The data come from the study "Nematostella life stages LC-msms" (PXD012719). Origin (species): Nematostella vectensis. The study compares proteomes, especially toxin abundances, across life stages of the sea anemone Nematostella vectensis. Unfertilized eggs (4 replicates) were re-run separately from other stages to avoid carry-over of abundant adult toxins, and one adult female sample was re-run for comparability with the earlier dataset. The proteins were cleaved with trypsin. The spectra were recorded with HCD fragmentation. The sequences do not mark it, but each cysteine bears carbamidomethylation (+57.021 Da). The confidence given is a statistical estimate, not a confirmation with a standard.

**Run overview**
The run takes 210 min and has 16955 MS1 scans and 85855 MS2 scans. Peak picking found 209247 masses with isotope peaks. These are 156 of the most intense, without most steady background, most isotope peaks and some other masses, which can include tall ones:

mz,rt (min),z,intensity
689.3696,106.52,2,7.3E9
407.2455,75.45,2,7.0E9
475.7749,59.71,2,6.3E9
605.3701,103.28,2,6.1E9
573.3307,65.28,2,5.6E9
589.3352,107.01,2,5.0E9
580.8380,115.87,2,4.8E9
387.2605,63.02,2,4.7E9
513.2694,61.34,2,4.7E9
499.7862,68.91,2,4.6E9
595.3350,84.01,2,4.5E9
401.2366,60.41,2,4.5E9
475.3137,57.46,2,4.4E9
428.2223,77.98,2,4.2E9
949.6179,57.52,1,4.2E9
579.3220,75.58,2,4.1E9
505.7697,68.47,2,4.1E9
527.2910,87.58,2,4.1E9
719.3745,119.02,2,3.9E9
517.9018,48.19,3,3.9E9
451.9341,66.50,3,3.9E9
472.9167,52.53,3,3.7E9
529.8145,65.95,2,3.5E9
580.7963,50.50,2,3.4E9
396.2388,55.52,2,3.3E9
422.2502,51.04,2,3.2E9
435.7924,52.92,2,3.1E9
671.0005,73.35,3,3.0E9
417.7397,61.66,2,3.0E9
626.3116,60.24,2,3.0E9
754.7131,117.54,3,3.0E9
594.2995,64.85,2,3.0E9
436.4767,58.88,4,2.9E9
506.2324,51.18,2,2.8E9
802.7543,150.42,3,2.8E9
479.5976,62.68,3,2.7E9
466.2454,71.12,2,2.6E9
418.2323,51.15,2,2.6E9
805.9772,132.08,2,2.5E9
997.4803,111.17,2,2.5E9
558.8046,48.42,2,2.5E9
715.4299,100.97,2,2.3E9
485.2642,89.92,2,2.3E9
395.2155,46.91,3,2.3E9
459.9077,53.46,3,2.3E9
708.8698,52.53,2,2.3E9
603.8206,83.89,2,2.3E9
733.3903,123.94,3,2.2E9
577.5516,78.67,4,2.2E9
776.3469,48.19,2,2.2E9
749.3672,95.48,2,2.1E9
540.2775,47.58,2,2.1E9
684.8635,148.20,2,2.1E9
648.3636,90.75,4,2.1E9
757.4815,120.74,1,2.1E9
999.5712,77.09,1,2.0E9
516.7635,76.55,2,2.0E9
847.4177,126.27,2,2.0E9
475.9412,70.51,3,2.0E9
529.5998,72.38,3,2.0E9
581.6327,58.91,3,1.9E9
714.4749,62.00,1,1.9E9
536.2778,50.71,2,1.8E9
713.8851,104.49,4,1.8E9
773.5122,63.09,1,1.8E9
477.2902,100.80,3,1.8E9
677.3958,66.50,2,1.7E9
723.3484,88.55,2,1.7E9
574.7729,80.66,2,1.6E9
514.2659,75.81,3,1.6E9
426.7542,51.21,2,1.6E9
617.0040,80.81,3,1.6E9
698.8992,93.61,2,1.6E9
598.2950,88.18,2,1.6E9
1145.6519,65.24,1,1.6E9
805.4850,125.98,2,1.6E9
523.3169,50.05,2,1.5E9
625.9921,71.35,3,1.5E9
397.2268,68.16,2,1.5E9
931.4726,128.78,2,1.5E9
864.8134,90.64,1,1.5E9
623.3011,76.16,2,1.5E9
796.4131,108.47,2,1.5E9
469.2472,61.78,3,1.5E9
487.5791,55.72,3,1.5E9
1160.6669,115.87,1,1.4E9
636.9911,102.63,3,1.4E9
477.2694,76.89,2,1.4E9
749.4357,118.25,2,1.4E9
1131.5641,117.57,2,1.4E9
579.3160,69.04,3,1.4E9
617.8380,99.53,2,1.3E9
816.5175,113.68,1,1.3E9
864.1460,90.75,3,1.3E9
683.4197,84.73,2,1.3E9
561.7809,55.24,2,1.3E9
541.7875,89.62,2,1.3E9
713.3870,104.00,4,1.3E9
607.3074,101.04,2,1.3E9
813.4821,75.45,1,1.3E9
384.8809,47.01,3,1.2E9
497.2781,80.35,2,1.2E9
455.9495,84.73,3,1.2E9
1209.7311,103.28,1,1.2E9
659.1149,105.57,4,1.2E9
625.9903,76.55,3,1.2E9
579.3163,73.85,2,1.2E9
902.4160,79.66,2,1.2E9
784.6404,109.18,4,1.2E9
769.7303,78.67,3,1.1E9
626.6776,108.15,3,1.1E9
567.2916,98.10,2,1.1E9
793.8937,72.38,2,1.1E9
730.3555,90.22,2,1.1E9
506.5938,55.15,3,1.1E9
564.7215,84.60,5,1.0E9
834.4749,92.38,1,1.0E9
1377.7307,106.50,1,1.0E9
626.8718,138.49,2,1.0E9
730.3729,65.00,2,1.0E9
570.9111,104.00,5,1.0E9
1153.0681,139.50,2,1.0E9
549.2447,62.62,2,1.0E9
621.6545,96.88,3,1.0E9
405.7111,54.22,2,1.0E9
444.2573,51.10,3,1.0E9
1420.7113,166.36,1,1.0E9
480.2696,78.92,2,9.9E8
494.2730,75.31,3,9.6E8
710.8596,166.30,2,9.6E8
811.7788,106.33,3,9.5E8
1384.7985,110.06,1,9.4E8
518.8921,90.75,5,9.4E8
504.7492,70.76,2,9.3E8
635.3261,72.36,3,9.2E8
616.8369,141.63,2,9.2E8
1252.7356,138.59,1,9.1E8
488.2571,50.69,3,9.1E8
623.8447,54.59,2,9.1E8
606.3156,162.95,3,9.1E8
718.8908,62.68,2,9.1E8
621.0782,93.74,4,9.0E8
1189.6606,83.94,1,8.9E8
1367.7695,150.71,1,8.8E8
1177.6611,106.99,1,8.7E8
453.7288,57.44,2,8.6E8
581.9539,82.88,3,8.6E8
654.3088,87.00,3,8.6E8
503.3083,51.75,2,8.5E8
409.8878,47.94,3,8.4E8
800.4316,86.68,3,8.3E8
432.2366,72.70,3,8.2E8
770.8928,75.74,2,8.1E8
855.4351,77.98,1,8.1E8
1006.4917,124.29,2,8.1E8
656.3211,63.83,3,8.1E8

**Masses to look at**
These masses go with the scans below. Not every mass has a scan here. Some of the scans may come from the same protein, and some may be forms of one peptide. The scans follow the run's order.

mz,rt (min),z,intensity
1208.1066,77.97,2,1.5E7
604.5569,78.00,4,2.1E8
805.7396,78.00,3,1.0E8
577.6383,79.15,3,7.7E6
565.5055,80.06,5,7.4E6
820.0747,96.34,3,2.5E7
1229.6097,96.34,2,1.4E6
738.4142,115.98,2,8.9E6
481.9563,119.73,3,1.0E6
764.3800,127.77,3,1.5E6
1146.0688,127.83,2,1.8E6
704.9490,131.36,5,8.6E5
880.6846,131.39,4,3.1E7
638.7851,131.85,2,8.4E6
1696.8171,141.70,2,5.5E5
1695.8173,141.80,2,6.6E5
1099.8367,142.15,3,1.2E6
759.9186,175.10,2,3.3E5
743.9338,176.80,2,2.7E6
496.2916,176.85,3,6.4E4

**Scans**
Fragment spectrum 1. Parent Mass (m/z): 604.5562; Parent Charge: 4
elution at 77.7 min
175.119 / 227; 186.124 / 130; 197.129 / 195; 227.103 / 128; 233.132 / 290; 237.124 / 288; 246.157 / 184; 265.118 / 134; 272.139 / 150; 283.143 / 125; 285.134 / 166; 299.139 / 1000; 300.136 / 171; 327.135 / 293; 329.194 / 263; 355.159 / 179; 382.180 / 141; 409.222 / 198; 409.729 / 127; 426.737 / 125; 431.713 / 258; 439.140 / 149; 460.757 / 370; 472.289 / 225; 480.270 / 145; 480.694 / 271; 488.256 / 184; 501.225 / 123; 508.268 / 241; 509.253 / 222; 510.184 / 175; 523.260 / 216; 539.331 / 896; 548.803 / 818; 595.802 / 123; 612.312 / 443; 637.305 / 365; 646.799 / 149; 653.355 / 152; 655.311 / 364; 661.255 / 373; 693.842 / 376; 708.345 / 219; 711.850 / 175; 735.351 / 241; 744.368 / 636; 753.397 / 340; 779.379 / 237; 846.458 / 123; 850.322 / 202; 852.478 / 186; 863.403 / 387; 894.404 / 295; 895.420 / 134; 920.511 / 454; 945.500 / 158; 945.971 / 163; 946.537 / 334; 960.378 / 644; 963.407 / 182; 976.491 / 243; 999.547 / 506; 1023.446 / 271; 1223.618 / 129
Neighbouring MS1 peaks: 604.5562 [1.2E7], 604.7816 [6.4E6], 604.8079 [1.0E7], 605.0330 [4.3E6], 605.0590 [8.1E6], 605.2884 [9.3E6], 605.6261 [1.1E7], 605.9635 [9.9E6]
What each peak is:
- 175.12: y1
- 246.16: y2
- 355.16: PEQ internal
- 409.22: y3
- 431.71: b7-H2O(2+)
- 488.26: b8-H2O(2+)
- 508.27: b4-H2O
- 509.25: b4-NH3
- 523.26: y4
- 595.80: b10-NH3(2+)
- 637.31: y5
- 646.80: y12-NH3(2+)
- 655.31: y12(2+)
- 708.35: y6
- 711.85: y13(2+)
- 735.35: b6-NH3
- 779.38: y7
- 863.40: b7-NH3
- 894.40: y8
- 976.49: b8-NH3
- 1023.45: y9
Call: QLFHPEQLITGKEDAANNYAR (confidence 0.99)
Protein: Tubulin alpha chain (NEMVEDRAFT_v1g244590, A7SDY3)

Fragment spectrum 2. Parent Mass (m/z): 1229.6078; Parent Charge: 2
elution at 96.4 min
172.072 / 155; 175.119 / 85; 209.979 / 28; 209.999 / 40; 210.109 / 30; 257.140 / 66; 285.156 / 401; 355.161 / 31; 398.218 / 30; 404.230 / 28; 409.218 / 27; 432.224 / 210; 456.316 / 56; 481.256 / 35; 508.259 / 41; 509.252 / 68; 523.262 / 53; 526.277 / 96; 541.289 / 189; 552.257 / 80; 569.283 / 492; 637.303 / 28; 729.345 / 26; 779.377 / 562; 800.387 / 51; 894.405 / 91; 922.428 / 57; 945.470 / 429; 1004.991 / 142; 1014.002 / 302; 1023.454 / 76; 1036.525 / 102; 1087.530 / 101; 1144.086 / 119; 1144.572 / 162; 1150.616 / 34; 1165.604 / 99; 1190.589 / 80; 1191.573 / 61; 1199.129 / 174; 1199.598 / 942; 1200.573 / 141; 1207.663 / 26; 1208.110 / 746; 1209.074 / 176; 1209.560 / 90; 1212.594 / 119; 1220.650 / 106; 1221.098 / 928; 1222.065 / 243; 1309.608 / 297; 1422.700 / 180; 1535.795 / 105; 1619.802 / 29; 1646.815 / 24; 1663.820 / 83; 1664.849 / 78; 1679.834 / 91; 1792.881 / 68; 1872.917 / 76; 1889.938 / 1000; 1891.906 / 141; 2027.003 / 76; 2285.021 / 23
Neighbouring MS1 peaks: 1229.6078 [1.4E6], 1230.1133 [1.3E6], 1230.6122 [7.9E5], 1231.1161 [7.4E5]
Against scan 1, this peptide measures about 43.01 Da heavier. Shared peaks include that scan's y1, y3, y4, y5, y7, y8 and y9.
What each peak is:
- 172.07: b1
- 175.12: y1
- 285.16: b2
- 355.16: PEQ internal
- 398.22: LFH internal
- 404.23: a3
- 409.22: y3
- 432.22: b3
- 523.26: y4
- 541.29: a4
- 552.26: b4-NH3
- 569.28: b4
- 637.30: y5
- 779.38: y7
- 894.41: y8
- 945.47: y17(2+)
- 1004.99: y18-H2O(2+)
- 1014.00: y18(2+)
- 1023.45: y9
- 1036.53: b8
- 1087.53: y19(2+)
- 1144.09: y20(2+)
- 1221.10: prec-NH3(2+)
- 1309.61: y12
- 1422.70: y13
- 1535.80: y14
- 1646.82: y15-NH3
- 1663.82: y15
- 1679.83: b14
- 1792.88: y16
- 1872.92: y17-NH3
- 1889.94: y17
- 2027.00: y18
Call: (carb)-QLFHPEQLITGKEDAANNYAR (confidence 0.90)
Protein: Tubulin alpha chain (NEMVEDRAFT_v1g244590, A7SDY3)

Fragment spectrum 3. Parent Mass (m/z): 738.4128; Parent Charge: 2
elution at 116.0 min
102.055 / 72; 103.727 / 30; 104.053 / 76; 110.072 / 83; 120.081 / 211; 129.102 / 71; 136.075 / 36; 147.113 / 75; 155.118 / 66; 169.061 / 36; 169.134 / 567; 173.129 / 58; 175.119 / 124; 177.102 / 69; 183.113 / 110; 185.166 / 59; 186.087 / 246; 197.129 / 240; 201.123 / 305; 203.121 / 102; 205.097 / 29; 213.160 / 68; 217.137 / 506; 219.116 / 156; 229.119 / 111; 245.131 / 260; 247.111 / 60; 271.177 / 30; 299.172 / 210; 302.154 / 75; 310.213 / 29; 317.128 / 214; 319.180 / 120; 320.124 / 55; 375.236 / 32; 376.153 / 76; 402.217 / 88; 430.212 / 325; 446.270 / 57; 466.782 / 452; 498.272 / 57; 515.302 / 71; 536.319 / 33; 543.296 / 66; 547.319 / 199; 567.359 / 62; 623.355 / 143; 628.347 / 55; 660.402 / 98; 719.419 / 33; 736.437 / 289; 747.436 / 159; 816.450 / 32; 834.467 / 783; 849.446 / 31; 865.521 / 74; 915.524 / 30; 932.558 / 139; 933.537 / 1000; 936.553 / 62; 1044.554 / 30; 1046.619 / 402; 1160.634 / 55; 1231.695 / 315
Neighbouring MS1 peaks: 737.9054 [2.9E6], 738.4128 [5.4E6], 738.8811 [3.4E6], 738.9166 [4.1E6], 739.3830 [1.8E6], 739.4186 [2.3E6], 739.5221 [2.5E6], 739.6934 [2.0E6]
What each peak is:
- 104.05: M immonium
- 173.13: SI-CO internal
- 175.12: y1
- 183.11: SI-H2O internal
- 185.17: IV-CO internal
- 186.09: GQ internal
- 201.12: SI internal
- 213.16: IV internal
- 217.14: a2
- 245.13: b2
- 271.18: y2-NH3
- 299.17: GQI internal
- 302.15: b3
- 317.13: MGQ internal
- 375.24: y3
- 402.22: a4
- 430.21: b4
- 446.27: y4
- 515.30: y10-NH3(2+)
- 543.30: b5
- 547.32: y5
- 660.40: y6
- 747.44: y7
- 816.45: y8-H2O
- 834.47: y8
- 915.52: y9-H2O
- 933.54: y9
- 1046.62: y10
- 1231.70: y12
Call: LMGQIVSSITASLR (confidence 0.99)
Protein: a variant or close relative of Tubulin alpha chain (NEMVEDRAFT_v1g244590, A7SDY3)

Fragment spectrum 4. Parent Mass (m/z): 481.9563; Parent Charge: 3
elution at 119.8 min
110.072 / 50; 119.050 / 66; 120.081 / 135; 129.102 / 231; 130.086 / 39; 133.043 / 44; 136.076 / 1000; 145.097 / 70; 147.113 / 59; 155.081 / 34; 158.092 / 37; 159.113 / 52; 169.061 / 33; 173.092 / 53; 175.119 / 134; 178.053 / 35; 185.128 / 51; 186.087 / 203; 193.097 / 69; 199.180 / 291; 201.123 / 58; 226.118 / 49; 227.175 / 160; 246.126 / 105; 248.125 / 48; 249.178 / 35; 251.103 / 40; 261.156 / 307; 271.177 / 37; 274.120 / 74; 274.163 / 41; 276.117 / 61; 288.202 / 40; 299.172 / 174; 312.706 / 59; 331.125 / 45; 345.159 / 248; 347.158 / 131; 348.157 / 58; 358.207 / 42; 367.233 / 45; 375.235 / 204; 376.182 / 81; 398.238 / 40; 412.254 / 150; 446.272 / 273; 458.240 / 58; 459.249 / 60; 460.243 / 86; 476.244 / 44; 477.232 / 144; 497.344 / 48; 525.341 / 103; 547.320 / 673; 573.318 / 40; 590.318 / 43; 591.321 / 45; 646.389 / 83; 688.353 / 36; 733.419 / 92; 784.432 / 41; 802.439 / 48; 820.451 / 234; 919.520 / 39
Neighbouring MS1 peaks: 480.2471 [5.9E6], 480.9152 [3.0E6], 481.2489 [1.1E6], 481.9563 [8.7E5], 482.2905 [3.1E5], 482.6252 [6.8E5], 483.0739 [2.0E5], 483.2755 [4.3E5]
What each peak is:
- 158.09: y1-NH3
- 175.12: y1
- 199.18: a2
- 227.18: b2
- 271.18: y2-NH3
- 274.16: y5(2+)
- 288.20: y2
- 299.17: IGQ internal
- 358.21: y3-NH3
- 375.24: y3
- 398.24: GQIV internal
- 412.25: b4
- 446.27: y4
- 497.34: a5
- 525.34: b5
- 547.32: y5
- 646.39: y6
- 733.42: y7
- 802.44: y8-H2O
- 820.45: y8
- 919.52: y9
Call: LIGQIVSSVTASLR (confidence 0.99)
Protein: a variant or close relative of Tubulin alpha chain (NEMVEDRAFT_v1g244590, A7SDY3)

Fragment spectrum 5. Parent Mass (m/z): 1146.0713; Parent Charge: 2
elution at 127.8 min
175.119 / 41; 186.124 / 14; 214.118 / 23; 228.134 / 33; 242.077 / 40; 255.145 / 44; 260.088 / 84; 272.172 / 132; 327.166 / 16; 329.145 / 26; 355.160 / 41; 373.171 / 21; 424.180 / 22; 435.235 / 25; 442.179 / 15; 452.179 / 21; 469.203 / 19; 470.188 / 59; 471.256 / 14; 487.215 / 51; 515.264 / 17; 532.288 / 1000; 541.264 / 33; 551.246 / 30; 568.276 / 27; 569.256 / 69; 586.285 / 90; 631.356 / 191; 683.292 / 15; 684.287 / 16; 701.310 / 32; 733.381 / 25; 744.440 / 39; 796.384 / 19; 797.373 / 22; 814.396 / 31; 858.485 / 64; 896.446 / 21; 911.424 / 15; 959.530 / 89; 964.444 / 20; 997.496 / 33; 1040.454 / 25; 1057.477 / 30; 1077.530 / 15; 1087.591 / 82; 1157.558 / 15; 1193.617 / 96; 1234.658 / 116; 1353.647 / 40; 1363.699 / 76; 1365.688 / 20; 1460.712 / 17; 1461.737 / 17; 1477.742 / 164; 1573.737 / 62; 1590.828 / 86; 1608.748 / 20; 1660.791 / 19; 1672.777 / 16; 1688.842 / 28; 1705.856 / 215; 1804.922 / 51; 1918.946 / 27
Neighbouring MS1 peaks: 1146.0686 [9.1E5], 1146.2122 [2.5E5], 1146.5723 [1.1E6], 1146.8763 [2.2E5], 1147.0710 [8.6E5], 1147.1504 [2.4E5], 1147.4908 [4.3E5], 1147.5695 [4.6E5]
What each peak is:
- 175.12: y1
- 186.12: NV-CO internal
- 214.12: NV internal
- 228.13: LN internal
- 242.08: b3-H2O
- 255.15: y2-NH3
- 260.09: b3
- 272.17: y2
- 329.15: NVD internal
- 355.16: b4-H2O
- 373.17: b4
- 435.24: y3
- 469.20: b5-H2O
- 470.19: b5-NH3
- 487.22: b5
- 515.26: y4-NH3
- 532.29: y4
- 568.28: b6-H2O
- 569.26: b6-NH3
- 586.29: b6
- 631.36: y5
- 684.29: b7-NH3
- 701.31: b7
- 744.44: y6
- 796.38: b8-H2O
- 797.37: b8-NH3
- 814.40: b8
- 858.49: y7
- 959.53: y8
- 1040.45: b10-NH3
- 1057.48: b10
- 1087.59: y9
- 1234.66: y10
- 1363.70: y11
- 1460.71: y12-NH3
- 1477.74: y12
- 1590.83: y13
- 1660.79: b15
- 1688.84: y14-NH3
- 1705.86: y14
- 1804.92: y15
Call: DGSLNVDLNEFQTNLVPYPR (confidence 0.99)
Protein: a variant or close relative of Tubulin alpha chain (NEMVEDRAFT_v1g244590, A7SDY3)

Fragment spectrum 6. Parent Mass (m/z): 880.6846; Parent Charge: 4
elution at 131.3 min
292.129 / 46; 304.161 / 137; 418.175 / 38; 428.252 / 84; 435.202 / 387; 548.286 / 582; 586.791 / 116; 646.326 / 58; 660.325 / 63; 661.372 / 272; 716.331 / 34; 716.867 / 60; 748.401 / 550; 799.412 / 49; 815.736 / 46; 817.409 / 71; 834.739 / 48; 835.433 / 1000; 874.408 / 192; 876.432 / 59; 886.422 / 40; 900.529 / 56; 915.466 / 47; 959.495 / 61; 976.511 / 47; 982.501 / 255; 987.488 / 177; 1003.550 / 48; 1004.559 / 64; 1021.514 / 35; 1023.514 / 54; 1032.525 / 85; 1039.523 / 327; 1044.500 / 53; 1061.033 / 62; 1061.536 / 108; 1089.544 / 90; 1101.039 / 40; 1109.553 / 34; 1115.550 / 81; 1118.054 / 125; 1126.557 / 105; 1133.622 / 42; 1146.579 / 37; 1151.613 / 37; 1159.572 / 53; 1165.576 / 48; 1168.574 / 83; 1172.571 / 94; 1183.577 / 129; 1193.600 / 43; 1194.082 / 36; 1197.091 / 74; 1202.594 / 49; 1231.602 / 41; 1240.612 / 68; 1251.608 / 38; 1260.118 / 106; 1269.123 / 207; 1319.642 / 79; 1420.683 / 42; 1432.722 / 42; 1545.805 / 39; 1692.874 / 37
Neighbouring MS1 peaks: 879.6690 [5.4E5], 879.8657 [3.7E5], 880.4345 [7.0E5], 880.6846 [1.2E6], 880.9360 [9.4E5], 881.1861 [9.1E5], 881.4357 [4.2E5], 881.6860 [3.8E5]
What each peak is:
- 292.13: SFG internal
- 304.16: y2
- 418.18: y3-NH3
- 428.25: b4
- 435.20: y3
- 548.29: y4
- 586.79: b11(2+)
- 660.33: b12(2+)
- 661.37: y5
- 716.87: b13(2+)
- 748.40: y6
- 835.43: y7
- 874.41: b8
- 915.47: b16(2+)
- 959.50: a9
- 982.50: y8
- 987.49: b9
- 1021.51: y9-H2O
- 1023.51: b18-H2O(2+)
- 1032.53: b18(2+)
- 1039.52: y9
- 1061.03: b19(2+)
- 1061.54: b19(2+)+i
- 1089.54: b20(2+)
- 1115.55: b10
- 1118.05: b21(2+)
- 1126.56: y10
- 1159.57: b22-H2O(2+)
- 1165.58: y11-H2O
- 1168.57: b22(2+)
- 1172.57: b11
- 1183.58: y11
- 1194.08: y23-NH3(2+)
- 1197.09: b23(2+)
- 1202.59: y23(2+)
- 1231.60: b24-H2O(2+)
- 1240.61: b24(2+)
- 1260.12: b25-H2O(2+)
- 1269.12: b25(2+)
- 1319.64: b12
- 1420.68: b28-H2O(2+)
- 1432.72: b13
- 1545.81: b14
- 1692.87: b15
Call: KLADQCTGLQGFLIFHSFGGGTGSGFSSLLMER via the M+1 peak (confidence 0.99)
Protein: Tubulin alpha chain (NEMVEDRAFT_v1g244590, A7SDY3)

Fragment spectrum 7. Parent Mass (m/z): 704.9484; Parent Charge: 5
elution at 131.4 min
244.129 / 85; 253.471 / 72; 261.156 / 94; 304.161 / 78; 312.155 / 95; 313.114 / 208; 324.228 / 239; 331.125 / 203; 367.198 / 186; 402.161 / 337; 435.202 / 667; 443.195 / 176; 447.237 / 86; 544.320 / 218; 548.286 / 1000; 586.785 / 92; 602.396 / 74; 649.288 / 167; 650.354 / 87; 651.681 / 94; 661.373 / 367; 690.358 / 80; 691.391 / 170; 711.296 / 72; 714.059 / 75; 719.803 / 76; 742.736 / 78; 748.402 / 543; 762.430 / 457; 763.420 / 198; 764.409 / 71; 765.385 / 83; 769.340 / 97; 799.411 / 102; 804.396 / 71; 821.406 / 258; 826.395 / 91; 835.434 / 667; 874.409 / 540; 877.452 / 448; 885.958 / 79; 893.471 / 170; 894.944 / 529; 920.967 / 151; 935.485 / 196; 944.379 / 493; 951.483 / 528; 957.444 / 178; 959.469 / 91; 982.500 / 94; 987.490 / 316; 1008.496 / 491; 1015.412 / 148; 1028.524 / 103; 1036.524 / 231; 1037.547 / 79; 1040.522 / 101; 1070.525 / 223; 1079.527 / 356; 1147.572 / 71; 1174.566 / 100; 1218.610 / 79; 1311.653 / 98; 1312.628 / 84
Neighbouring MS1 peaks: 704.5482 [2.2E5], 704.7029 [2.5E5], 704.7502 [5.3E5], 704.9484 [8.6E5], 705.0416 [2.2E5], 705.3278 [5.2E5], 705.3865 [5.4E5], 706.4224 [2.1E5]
What each peak is:
- 304.16: y2
- 435.20: y3
- 548.29: y4
- 586.79: b11(2+)
- 661.37: y5
- 748.40: y6
- 764.41: b14-H2O(2+)
- 835.43: y7
- 874.41: b8
- 982.50: y8
- 987.49: b9
Call: KLADQCTGLQGFLIFHSFGGGTGSGFSSLLMER via the M+2 peak (confidence 0.80); or KLADQCTGLQ(deam)GFLIFHSFGGGTGSGFSSLLMER via the M+1 peak (confidence 0.10)
Deamidation and a 13C precursor both add about 1 Da.
Protein: Tubulin alpha chain (NEMVEDRAFT_v1g244590, A7SDY3)

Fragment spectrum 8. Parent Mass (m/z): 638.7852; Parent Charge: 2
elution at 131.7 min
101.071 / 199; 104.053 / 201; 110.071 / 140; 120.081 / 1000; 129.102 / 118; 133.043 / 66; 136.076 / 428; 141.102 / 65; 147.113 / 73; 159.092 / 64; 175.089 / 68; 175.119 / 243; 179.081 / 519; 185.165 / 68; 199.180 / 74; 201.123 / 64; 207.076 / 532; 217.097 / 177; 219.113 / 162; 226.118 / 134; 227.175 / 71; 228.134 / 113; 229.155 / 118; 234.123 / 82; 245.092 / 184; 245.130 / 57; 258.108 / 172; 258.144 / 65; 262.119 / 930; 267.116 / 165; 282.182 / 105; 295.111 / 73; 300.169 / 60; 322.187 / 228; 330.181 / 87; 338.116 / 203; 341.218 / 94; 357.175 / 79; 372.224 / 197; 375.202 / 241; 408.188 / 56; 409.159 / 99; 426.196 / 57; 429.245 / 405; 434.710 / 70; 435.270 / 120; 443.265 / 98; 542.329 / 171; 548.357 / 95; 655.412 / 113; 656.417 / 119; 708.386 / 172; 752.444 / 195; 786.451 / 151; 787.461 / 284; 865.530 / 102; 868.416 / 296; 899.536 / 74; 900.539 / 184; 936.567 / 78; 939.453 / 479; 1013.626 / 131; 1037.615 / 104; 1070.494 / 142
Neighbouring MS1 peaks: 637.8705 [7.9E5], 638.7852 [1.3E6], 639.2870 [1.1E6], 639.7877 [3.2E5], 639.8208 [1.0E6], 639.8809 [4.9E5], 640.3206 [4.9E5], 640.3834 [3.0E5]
What each peak is:
- 104.05: M immonium
- 120.08: F immonium
- 133.04: C(cam) immonium
- 136.08: Y immonium
- 175.12: y1
- 179.08: a1
- 199.18: LL-CO internal
- 207.08: b1
- 227.18: LL internal
- 322.19: y2
- 338.12: b2
- 426.20: y6-NH3(2+)
- 434.71: y6(2+)
- 435.27: y3
- 548.36: y4
- 708.39: y5
- 868.42: y6
- 939.45: y7
- 1070.49: y8
Call: (carb)-YMACCLLFR (confidence 0.85)
Protein: a variant or close relative of Tubulin alpha chain (NEMVEDRAFT_v1g244590, A7SDY3)

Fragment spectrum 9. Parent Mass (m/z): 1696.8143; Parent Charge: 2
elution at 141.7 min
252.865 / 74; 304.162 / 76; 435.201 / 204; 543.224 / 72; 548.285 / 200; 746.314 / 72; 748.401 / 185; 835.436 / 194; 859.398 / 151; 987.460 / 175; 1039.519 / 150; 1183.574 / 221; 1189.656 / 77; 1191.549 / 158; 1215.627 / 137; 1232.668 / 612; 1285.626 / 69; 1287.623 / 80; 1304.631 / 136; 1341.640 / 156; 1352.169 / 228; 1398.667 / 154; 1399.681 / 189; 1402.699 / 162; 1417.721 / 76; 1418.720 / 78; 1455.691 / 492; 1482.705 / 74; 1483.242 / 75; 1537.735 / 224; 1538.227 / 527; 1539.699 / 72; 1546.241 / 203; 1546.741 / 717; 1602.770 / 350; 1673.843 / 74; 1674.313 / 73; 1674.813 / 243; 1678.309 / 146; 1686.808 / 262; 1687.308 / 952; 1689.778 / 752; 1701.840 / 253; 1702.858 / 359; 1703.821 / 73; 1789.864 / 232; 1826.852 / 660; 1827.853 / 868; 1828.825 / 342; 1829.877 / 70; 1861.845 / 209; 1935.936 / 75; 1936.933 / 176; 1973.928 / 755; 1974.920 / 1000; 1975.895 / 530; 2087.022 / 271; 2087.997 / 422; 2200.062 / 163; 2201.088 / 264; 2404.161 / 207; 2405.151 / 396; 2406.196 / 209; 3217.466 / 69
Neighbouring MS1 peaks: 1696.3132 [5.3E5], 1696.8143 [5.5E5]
What each peak is:
- 304.16: y2
- 435.20: y3
- 548.29: y4
- 746.31: b7
- 748.40: y6
- 835.44: y7
- 859.40: b8
- 987.46: b9
- 1039.52: y9
- 1183.57: y11
- 1191.55: b11
- 1287.62: b12-NH3
- 1304.63: b12
- 1341.64: y13
- 1398.67: y14
- 1399.68: y14+i
- 1417.72: b13
- 1418.72: b13+i
- 1455.69: y15
- 1537.74: y29-NH3(2+)
- 1538.23: y29-NH3(2+)+i
- 1546.24: y29(2+)
- 1546.74: y29(2+)+i
- 1602.77: y16
- 1673.84: a15
- 1686.81: prec-H2O(2+)
- 1687.31: prec-NH3(2+)
- 1689.78: y17
- 1701.84: b15
- 1702.86: b15+i
- 1826.85: y18
- 1827.85: y18+i
- 1935.94: b17
- 1936.93: b17+i
- 1973.93: y19
- 1974.92: y19+i
- 2087.02: y20
- 2200.06: y21
- 2404.16: y23
- 2405.15: y23+i
Call: LADQCTGLQGFLIFHSFGGGTGSGFSSLLMER via the M+2 peak (confidence 0.99)
Protein: Tubulin alpha chain (NEMVEDRAFT_v1g244590, A7SDY3)

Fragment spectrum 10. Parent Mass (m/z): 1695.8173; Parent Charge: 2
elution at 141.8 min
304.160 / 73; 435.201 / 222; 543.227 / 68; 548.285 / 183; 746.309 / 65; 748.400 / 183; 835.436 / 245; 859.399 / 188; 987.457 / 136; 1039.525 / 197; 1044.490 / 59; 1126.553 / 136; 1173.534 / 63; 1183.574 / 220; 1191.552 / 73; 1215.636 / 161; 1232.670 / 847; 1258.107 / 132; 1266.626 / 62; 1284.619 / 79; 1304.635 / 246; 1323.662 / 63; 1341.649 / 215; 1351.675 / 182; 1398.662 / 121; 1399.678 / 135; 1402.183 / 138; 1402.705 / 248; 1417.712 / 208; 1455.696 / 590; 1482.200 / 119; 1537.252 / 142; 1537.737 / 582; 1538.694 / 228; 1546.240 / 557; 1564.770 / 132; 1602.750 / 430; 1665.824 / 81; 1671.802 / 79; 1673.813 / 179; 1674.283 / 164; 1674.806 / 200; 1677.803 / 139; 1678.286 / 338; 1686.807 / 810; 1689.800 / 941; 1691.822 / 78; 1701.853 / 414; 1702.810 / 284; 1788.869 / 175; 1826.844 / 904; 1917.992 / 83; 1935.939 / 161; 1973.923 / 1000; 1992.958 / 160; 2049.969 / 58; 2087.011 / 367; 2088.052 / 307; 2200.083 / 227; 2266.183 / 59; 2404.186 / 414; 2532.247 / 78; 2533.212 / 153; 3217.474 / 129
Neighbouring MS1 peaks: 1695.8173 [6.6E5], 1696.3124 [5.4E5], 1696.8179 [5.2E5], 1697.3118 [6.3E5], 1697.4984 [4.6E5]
What each peak is:
- 304.16: y2
- 435.20: y3
- 548.29: y4
- 746.31: b7
- 748.40: y6
- 835.44: y7
- 859.40: b8
- 987.46: b9
- 1039.53: y9
- 1044.49: b10
- 1126.55: y10
- 1173.53: b11-H2O
- 1183.57: y11
- 1191.55: b11
- 1258.11: y24-NH3(2+)
- 1266.63: y24(2+)
- 1284.62: y12
- 1304.64: b12
- 1341.65: y13
- 1351.68: y26(2+)
- 1398.66: y14
- 1399.68: b13-H2O
- 1402.18: y27(2+)
- 1417.71: b13
- 1455.70: y15
- 1482.20: y28(2+)
- 1537.25: y29-H2O(2+)
- 1537.74: y29-NH3(2+)
- 1546.24: y29(2+)
- 1564.77: b14
- 1602.75: y16
- 1671.80: y17-H2O
- 1686.81: prec-H2O(2+)
- 1689.80: y17
- 1701.85: b15
- 1788.87: b16
- 1826.84: y18
- 1935.94: b17
- 1973.92: y19
- 1992.96: b18
- 2049.97: b19
- 2087.01: y20
- 2200.08: y21
- 2404.19: y23
- 2532.25: y24
Call: LADQCTGLQGFLIFHSFGGGTGSGFSSLLMER (confidence 0.99)
Protein: Tubulin alpha chain (NEMVEDRAFT_v1g244590, A7SDY3)

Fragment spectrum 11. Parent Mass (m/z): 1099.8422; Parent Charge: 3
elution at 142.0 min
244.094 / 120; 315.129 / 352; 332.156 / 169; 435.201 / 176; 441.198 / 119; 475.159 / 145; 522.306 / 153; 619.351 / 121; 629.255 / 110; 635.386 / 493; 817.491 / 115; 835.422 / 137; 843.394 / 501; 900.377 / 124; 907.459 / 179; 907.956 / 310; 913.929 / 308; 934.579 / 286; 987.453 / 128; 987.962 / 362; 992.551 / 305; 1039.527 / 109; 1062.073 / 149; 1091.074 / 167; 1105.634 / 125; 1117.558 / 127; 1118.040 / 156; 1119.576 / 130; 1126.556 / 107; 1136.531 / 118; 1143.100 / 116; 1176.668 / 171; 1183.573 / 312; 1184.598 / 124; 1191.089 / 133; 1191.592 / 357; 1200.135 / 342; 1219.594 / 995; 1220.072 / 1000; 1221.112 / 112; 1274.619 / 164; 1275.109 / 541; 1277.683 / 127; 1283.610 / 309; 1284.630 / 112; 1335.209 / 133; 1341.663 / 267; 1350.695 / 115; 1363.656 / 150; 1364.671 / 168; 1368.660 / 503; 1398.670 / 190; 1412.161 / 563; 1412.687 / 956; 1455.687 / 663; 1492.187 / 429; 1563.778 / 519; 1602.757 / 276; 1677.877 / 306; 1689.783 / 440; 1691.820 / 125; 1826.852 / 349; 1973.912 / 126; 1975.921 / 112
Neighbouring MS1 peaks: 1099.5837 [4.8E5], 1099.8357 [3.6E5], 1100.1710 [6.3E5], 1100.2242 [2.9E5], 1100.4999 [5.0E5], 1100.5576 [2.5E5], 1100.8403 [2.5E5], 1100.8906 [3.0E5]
What each peak is:
- 244.09: DQ internal
- 315.13: b3
- 435.20: y3
- 475.16: b4
- 835.42: y7
- 913.93: y18(2+)
- 987.45: y19(2+)
- 1039.53: y9
- 1126.56: y10
- 1183.57: y11
- 1191.09: y22(2+)
- 1191.59: y22(2+)+i
- 1219.59: y23(2+)
- 1274.62: y24-H2O(2+)
- 1275.11: y24-NH3(2+)
- 1283.61: y24(2+)
- 1284.63: y12
- 1341.66: y13
- 1368.66: y26(2+)
- 1398.67: y14
- 1412.16: y27(2+)
- 1455.69: y15
- 1492.19: y28(2+)
- 1602.76: y16
- 1689.78: y17
- 1826.85: y18
- 1973.91: y19
Call: ADQCSGLQGFFIFHSFGGGTGSGFSSLLMER (confidence 0.99)
Protein: a variant or close relative of Tubulin alpha chain (NEMVEDRAFT_v1g244590, A7SDY3)

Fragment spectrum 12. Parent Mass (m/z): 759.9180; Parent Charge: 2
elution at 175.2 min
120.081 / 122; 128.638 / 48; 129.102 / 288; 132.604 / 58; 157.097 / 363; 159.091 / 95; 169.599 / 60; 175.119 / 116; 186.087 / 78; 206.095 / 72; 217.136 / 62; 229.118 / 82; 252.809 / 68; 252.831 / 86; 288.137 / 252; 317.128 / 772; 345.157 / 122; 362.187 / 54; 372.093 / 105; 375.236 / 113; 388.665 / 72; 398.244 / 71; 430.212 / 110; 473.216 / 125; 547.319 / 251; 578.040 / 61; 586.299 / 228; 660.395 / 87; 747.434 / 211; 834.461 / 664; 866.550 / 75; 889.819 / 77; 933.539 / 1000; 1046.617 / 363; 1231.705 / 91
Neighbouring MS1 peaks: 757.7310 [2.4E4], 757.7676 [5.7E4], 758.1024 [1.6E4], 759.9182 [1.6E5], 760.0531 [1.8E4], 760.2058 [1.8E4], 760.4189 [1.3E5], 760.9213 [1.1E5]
Compared with scan 3, the neutral mass is about 43.01 Da heavier. The peaks in common include that scan's y3, y5, y6, y7, y8, y9, y10 and y12. Moved by the same mass: that scan's b2 to 288.14, b3 to 345.16, b4 to 473.22, b5 to 586.30.
What each peak is:
- 129.10: a1
- 157.10: b1
- 175.12: y1
- 186.09: GQ internal
- 288.14: b2
- 317.13: MGQ internal
- 345.16: b3
- 375.24: y3
- 430.21: MGQI internal
- 473.22: b4
- 547.32: y5
- 586.30: b5
- 660.40: y6
- 747.43: y7
- 834.46: y8
- 933.54: y9
- 1046.62: y10
- 1231.71: y12
Call: (carb)-LMGQIVSSITASLR (confidence 0.90)
Protein: a variant or close relative of Tubulin alpha chain (NEMVEDRAFT_v1g244590, A7SDY3)

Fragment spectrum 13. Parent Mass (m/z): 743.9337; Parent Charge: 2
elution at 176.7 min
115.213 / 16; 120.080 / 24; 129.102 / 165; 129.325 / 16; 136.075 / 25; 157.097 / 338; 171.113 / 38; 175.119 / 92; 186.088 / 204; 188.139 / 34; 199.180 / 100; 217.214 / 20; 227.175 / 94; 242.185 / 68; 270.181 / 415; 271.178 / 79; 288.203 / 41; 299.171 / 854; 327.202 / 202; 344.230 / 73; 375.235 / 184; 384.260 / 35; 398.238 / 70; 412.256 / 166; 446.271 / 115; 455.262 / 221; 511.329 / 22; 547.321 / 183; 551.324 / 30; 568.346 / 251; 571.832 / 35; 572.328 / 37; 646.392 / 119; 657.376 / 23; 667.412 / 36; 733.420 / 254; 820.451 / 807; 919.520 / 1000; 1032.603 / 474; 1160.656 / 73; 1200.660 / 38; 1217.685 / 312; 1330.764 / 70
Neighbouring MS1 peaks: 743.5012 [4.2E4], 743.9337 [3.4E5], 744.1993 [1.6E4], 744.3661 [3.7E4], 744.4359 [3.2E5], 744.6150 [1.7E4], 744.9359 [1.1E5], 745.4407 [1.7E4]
Against scan 4, this peptide measures about 43.01 Da heavier. Recurring here: that scan's y2, y3, y4, y5, y6, y7, y8 and y9. Shifted by that mass: scan 4's b2 to 270.18, b4 to 455.26, b5 to 568.35.
What each peak is:
- 129.10: a1
- 157.10: b1
- 171.11: IG internal
- 175.12: y1
- 186.09: GQ internal
- 242.19: a2
- 270.18: b2
- 271.18: y2-NH3
- 288.20: y2
- 299.17: IGQ internal
- 327.20: b3
- 375.24: y3
- 398.24: GQIV internal
- 412.26: IGQI internal
- 446.27: y4
- 455.26: b4
- 547.32: y5
- 551.32: b5-NH3
- 568.35: b5
- 571.83: y11-H2O(2+)
- 572.33: y11-H2O(2+)+i
- 646.39: y6
- 657.38: y13-NH3(2+)
- 667.41: b6
- 733.42: y7
- 820.45: y8
- 919.52: y9
- 1032.60: y10
- 1160.66: y11
- 1200.66: y12-NH3
- 1217.69: y12
- 1330.76: y13
Call: (carb)-LIGQIVSSVTASLR (confidence 0.85)
Protein: a variant or close relative of Tubulin alpha chain (NEMVEDRAFT_v1g244590, A7SDY3)

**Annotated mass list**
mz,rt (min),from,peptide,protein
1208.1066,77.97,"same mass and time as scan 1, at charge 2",QLFHPEQLITGKEDAANNYAR,Tubulin alpha chain (A7SDY3)
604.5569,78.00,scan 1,QLFHPEQLITGKEDAANNYAR,Tubulin alpha chain (A7SDY3)
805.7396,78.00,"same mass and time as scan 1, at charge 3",QLFHPEQLITGKEDAANNYAR,Tubulin alpha chain (A7SDY3)
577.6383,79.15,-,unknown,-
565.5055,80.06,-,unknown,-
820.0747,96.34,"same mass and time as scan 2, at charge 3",(carb)-QLFHPEQLITGKEDAANNYAR,Tubulin alpha chain (A7SDY3)
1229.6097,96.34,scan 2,(carb)-QLFHPEQLITGKEDAANNYAR,Tubulin alpha chain (A7SDY3)
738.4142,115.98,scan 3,LMGQIVSSITASLR,a variant or close relative of Tubulin alpha chain (A7SDY3)
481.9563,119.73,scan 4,LIGQIVSSVTASLR,a variant or close relative of Tubulin alpha chain (A7SDY3)
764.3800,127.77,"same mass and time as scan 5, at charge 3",DGSLNVDLNEFQTNLVPYPR,a variant or close relative of Tubulin alpha chain (A7SDY3)
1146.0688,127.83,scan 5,DGSLNVDLNEFQTNLVPYPR,a variant or close relative of Tubulin alpha chain (A7SDY3)
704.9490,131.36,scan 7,KLADQCTGLQGFLIFHSFGGGTGSGFSSLLMER via the M+2 peak (uncertain),Tubulin alpha chain (A7SDY3)
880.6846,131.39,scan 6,KLADQCTGLQGFLIFHSFGGGTGSGFSSLLMER via the M+1 peak,Tubulin alpha chain (A7SDY3)
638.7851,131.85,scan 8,(carb)-YMACCLLFR,a variant or close relative of Tubulin alpha chain (A7SDY3)
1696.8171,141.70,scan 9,LADQCTGLQGFLIFHSFGGGTGSGFSSLLMER via the M+2 peak,Tubulin alpha chain (A7SDY3)
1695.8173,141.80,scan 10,LADQCTGLQGFLIFHSFGGGTGSGFSSLLMER,Tubulin alpha chain (A7SDY3)
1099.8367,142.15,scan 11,ADQCSGLQGFFIFHSFGGGTGSGFSSLLMER,a variant or close relative of Tubulin alpha chain (A7SDY3)
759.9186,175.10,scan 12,(carb)-LMGQIVSSITASLR,a variant or close relative of Tubulin alpha chain (A7SDY3)
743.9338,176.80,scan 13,(carb)-LIGQIVSSVTASLR,a variant or close relative of Tubulin alpha chain (A7SDY3)
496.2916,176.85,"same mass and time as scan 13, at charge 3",(carb)-LIGQIVSSVTASLR,a variant or close relative of Tubulin alpha chain (A7SDY3)

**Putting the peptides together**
- Scans 1, 2, 3, 4, 5, 6, 7, 8, 9, 10, 11, 12 and 13: 8 peptides of Tubulin alpha chain (NEMVEDRAFT_v1g244590, A7SDY3) or of its close relatives.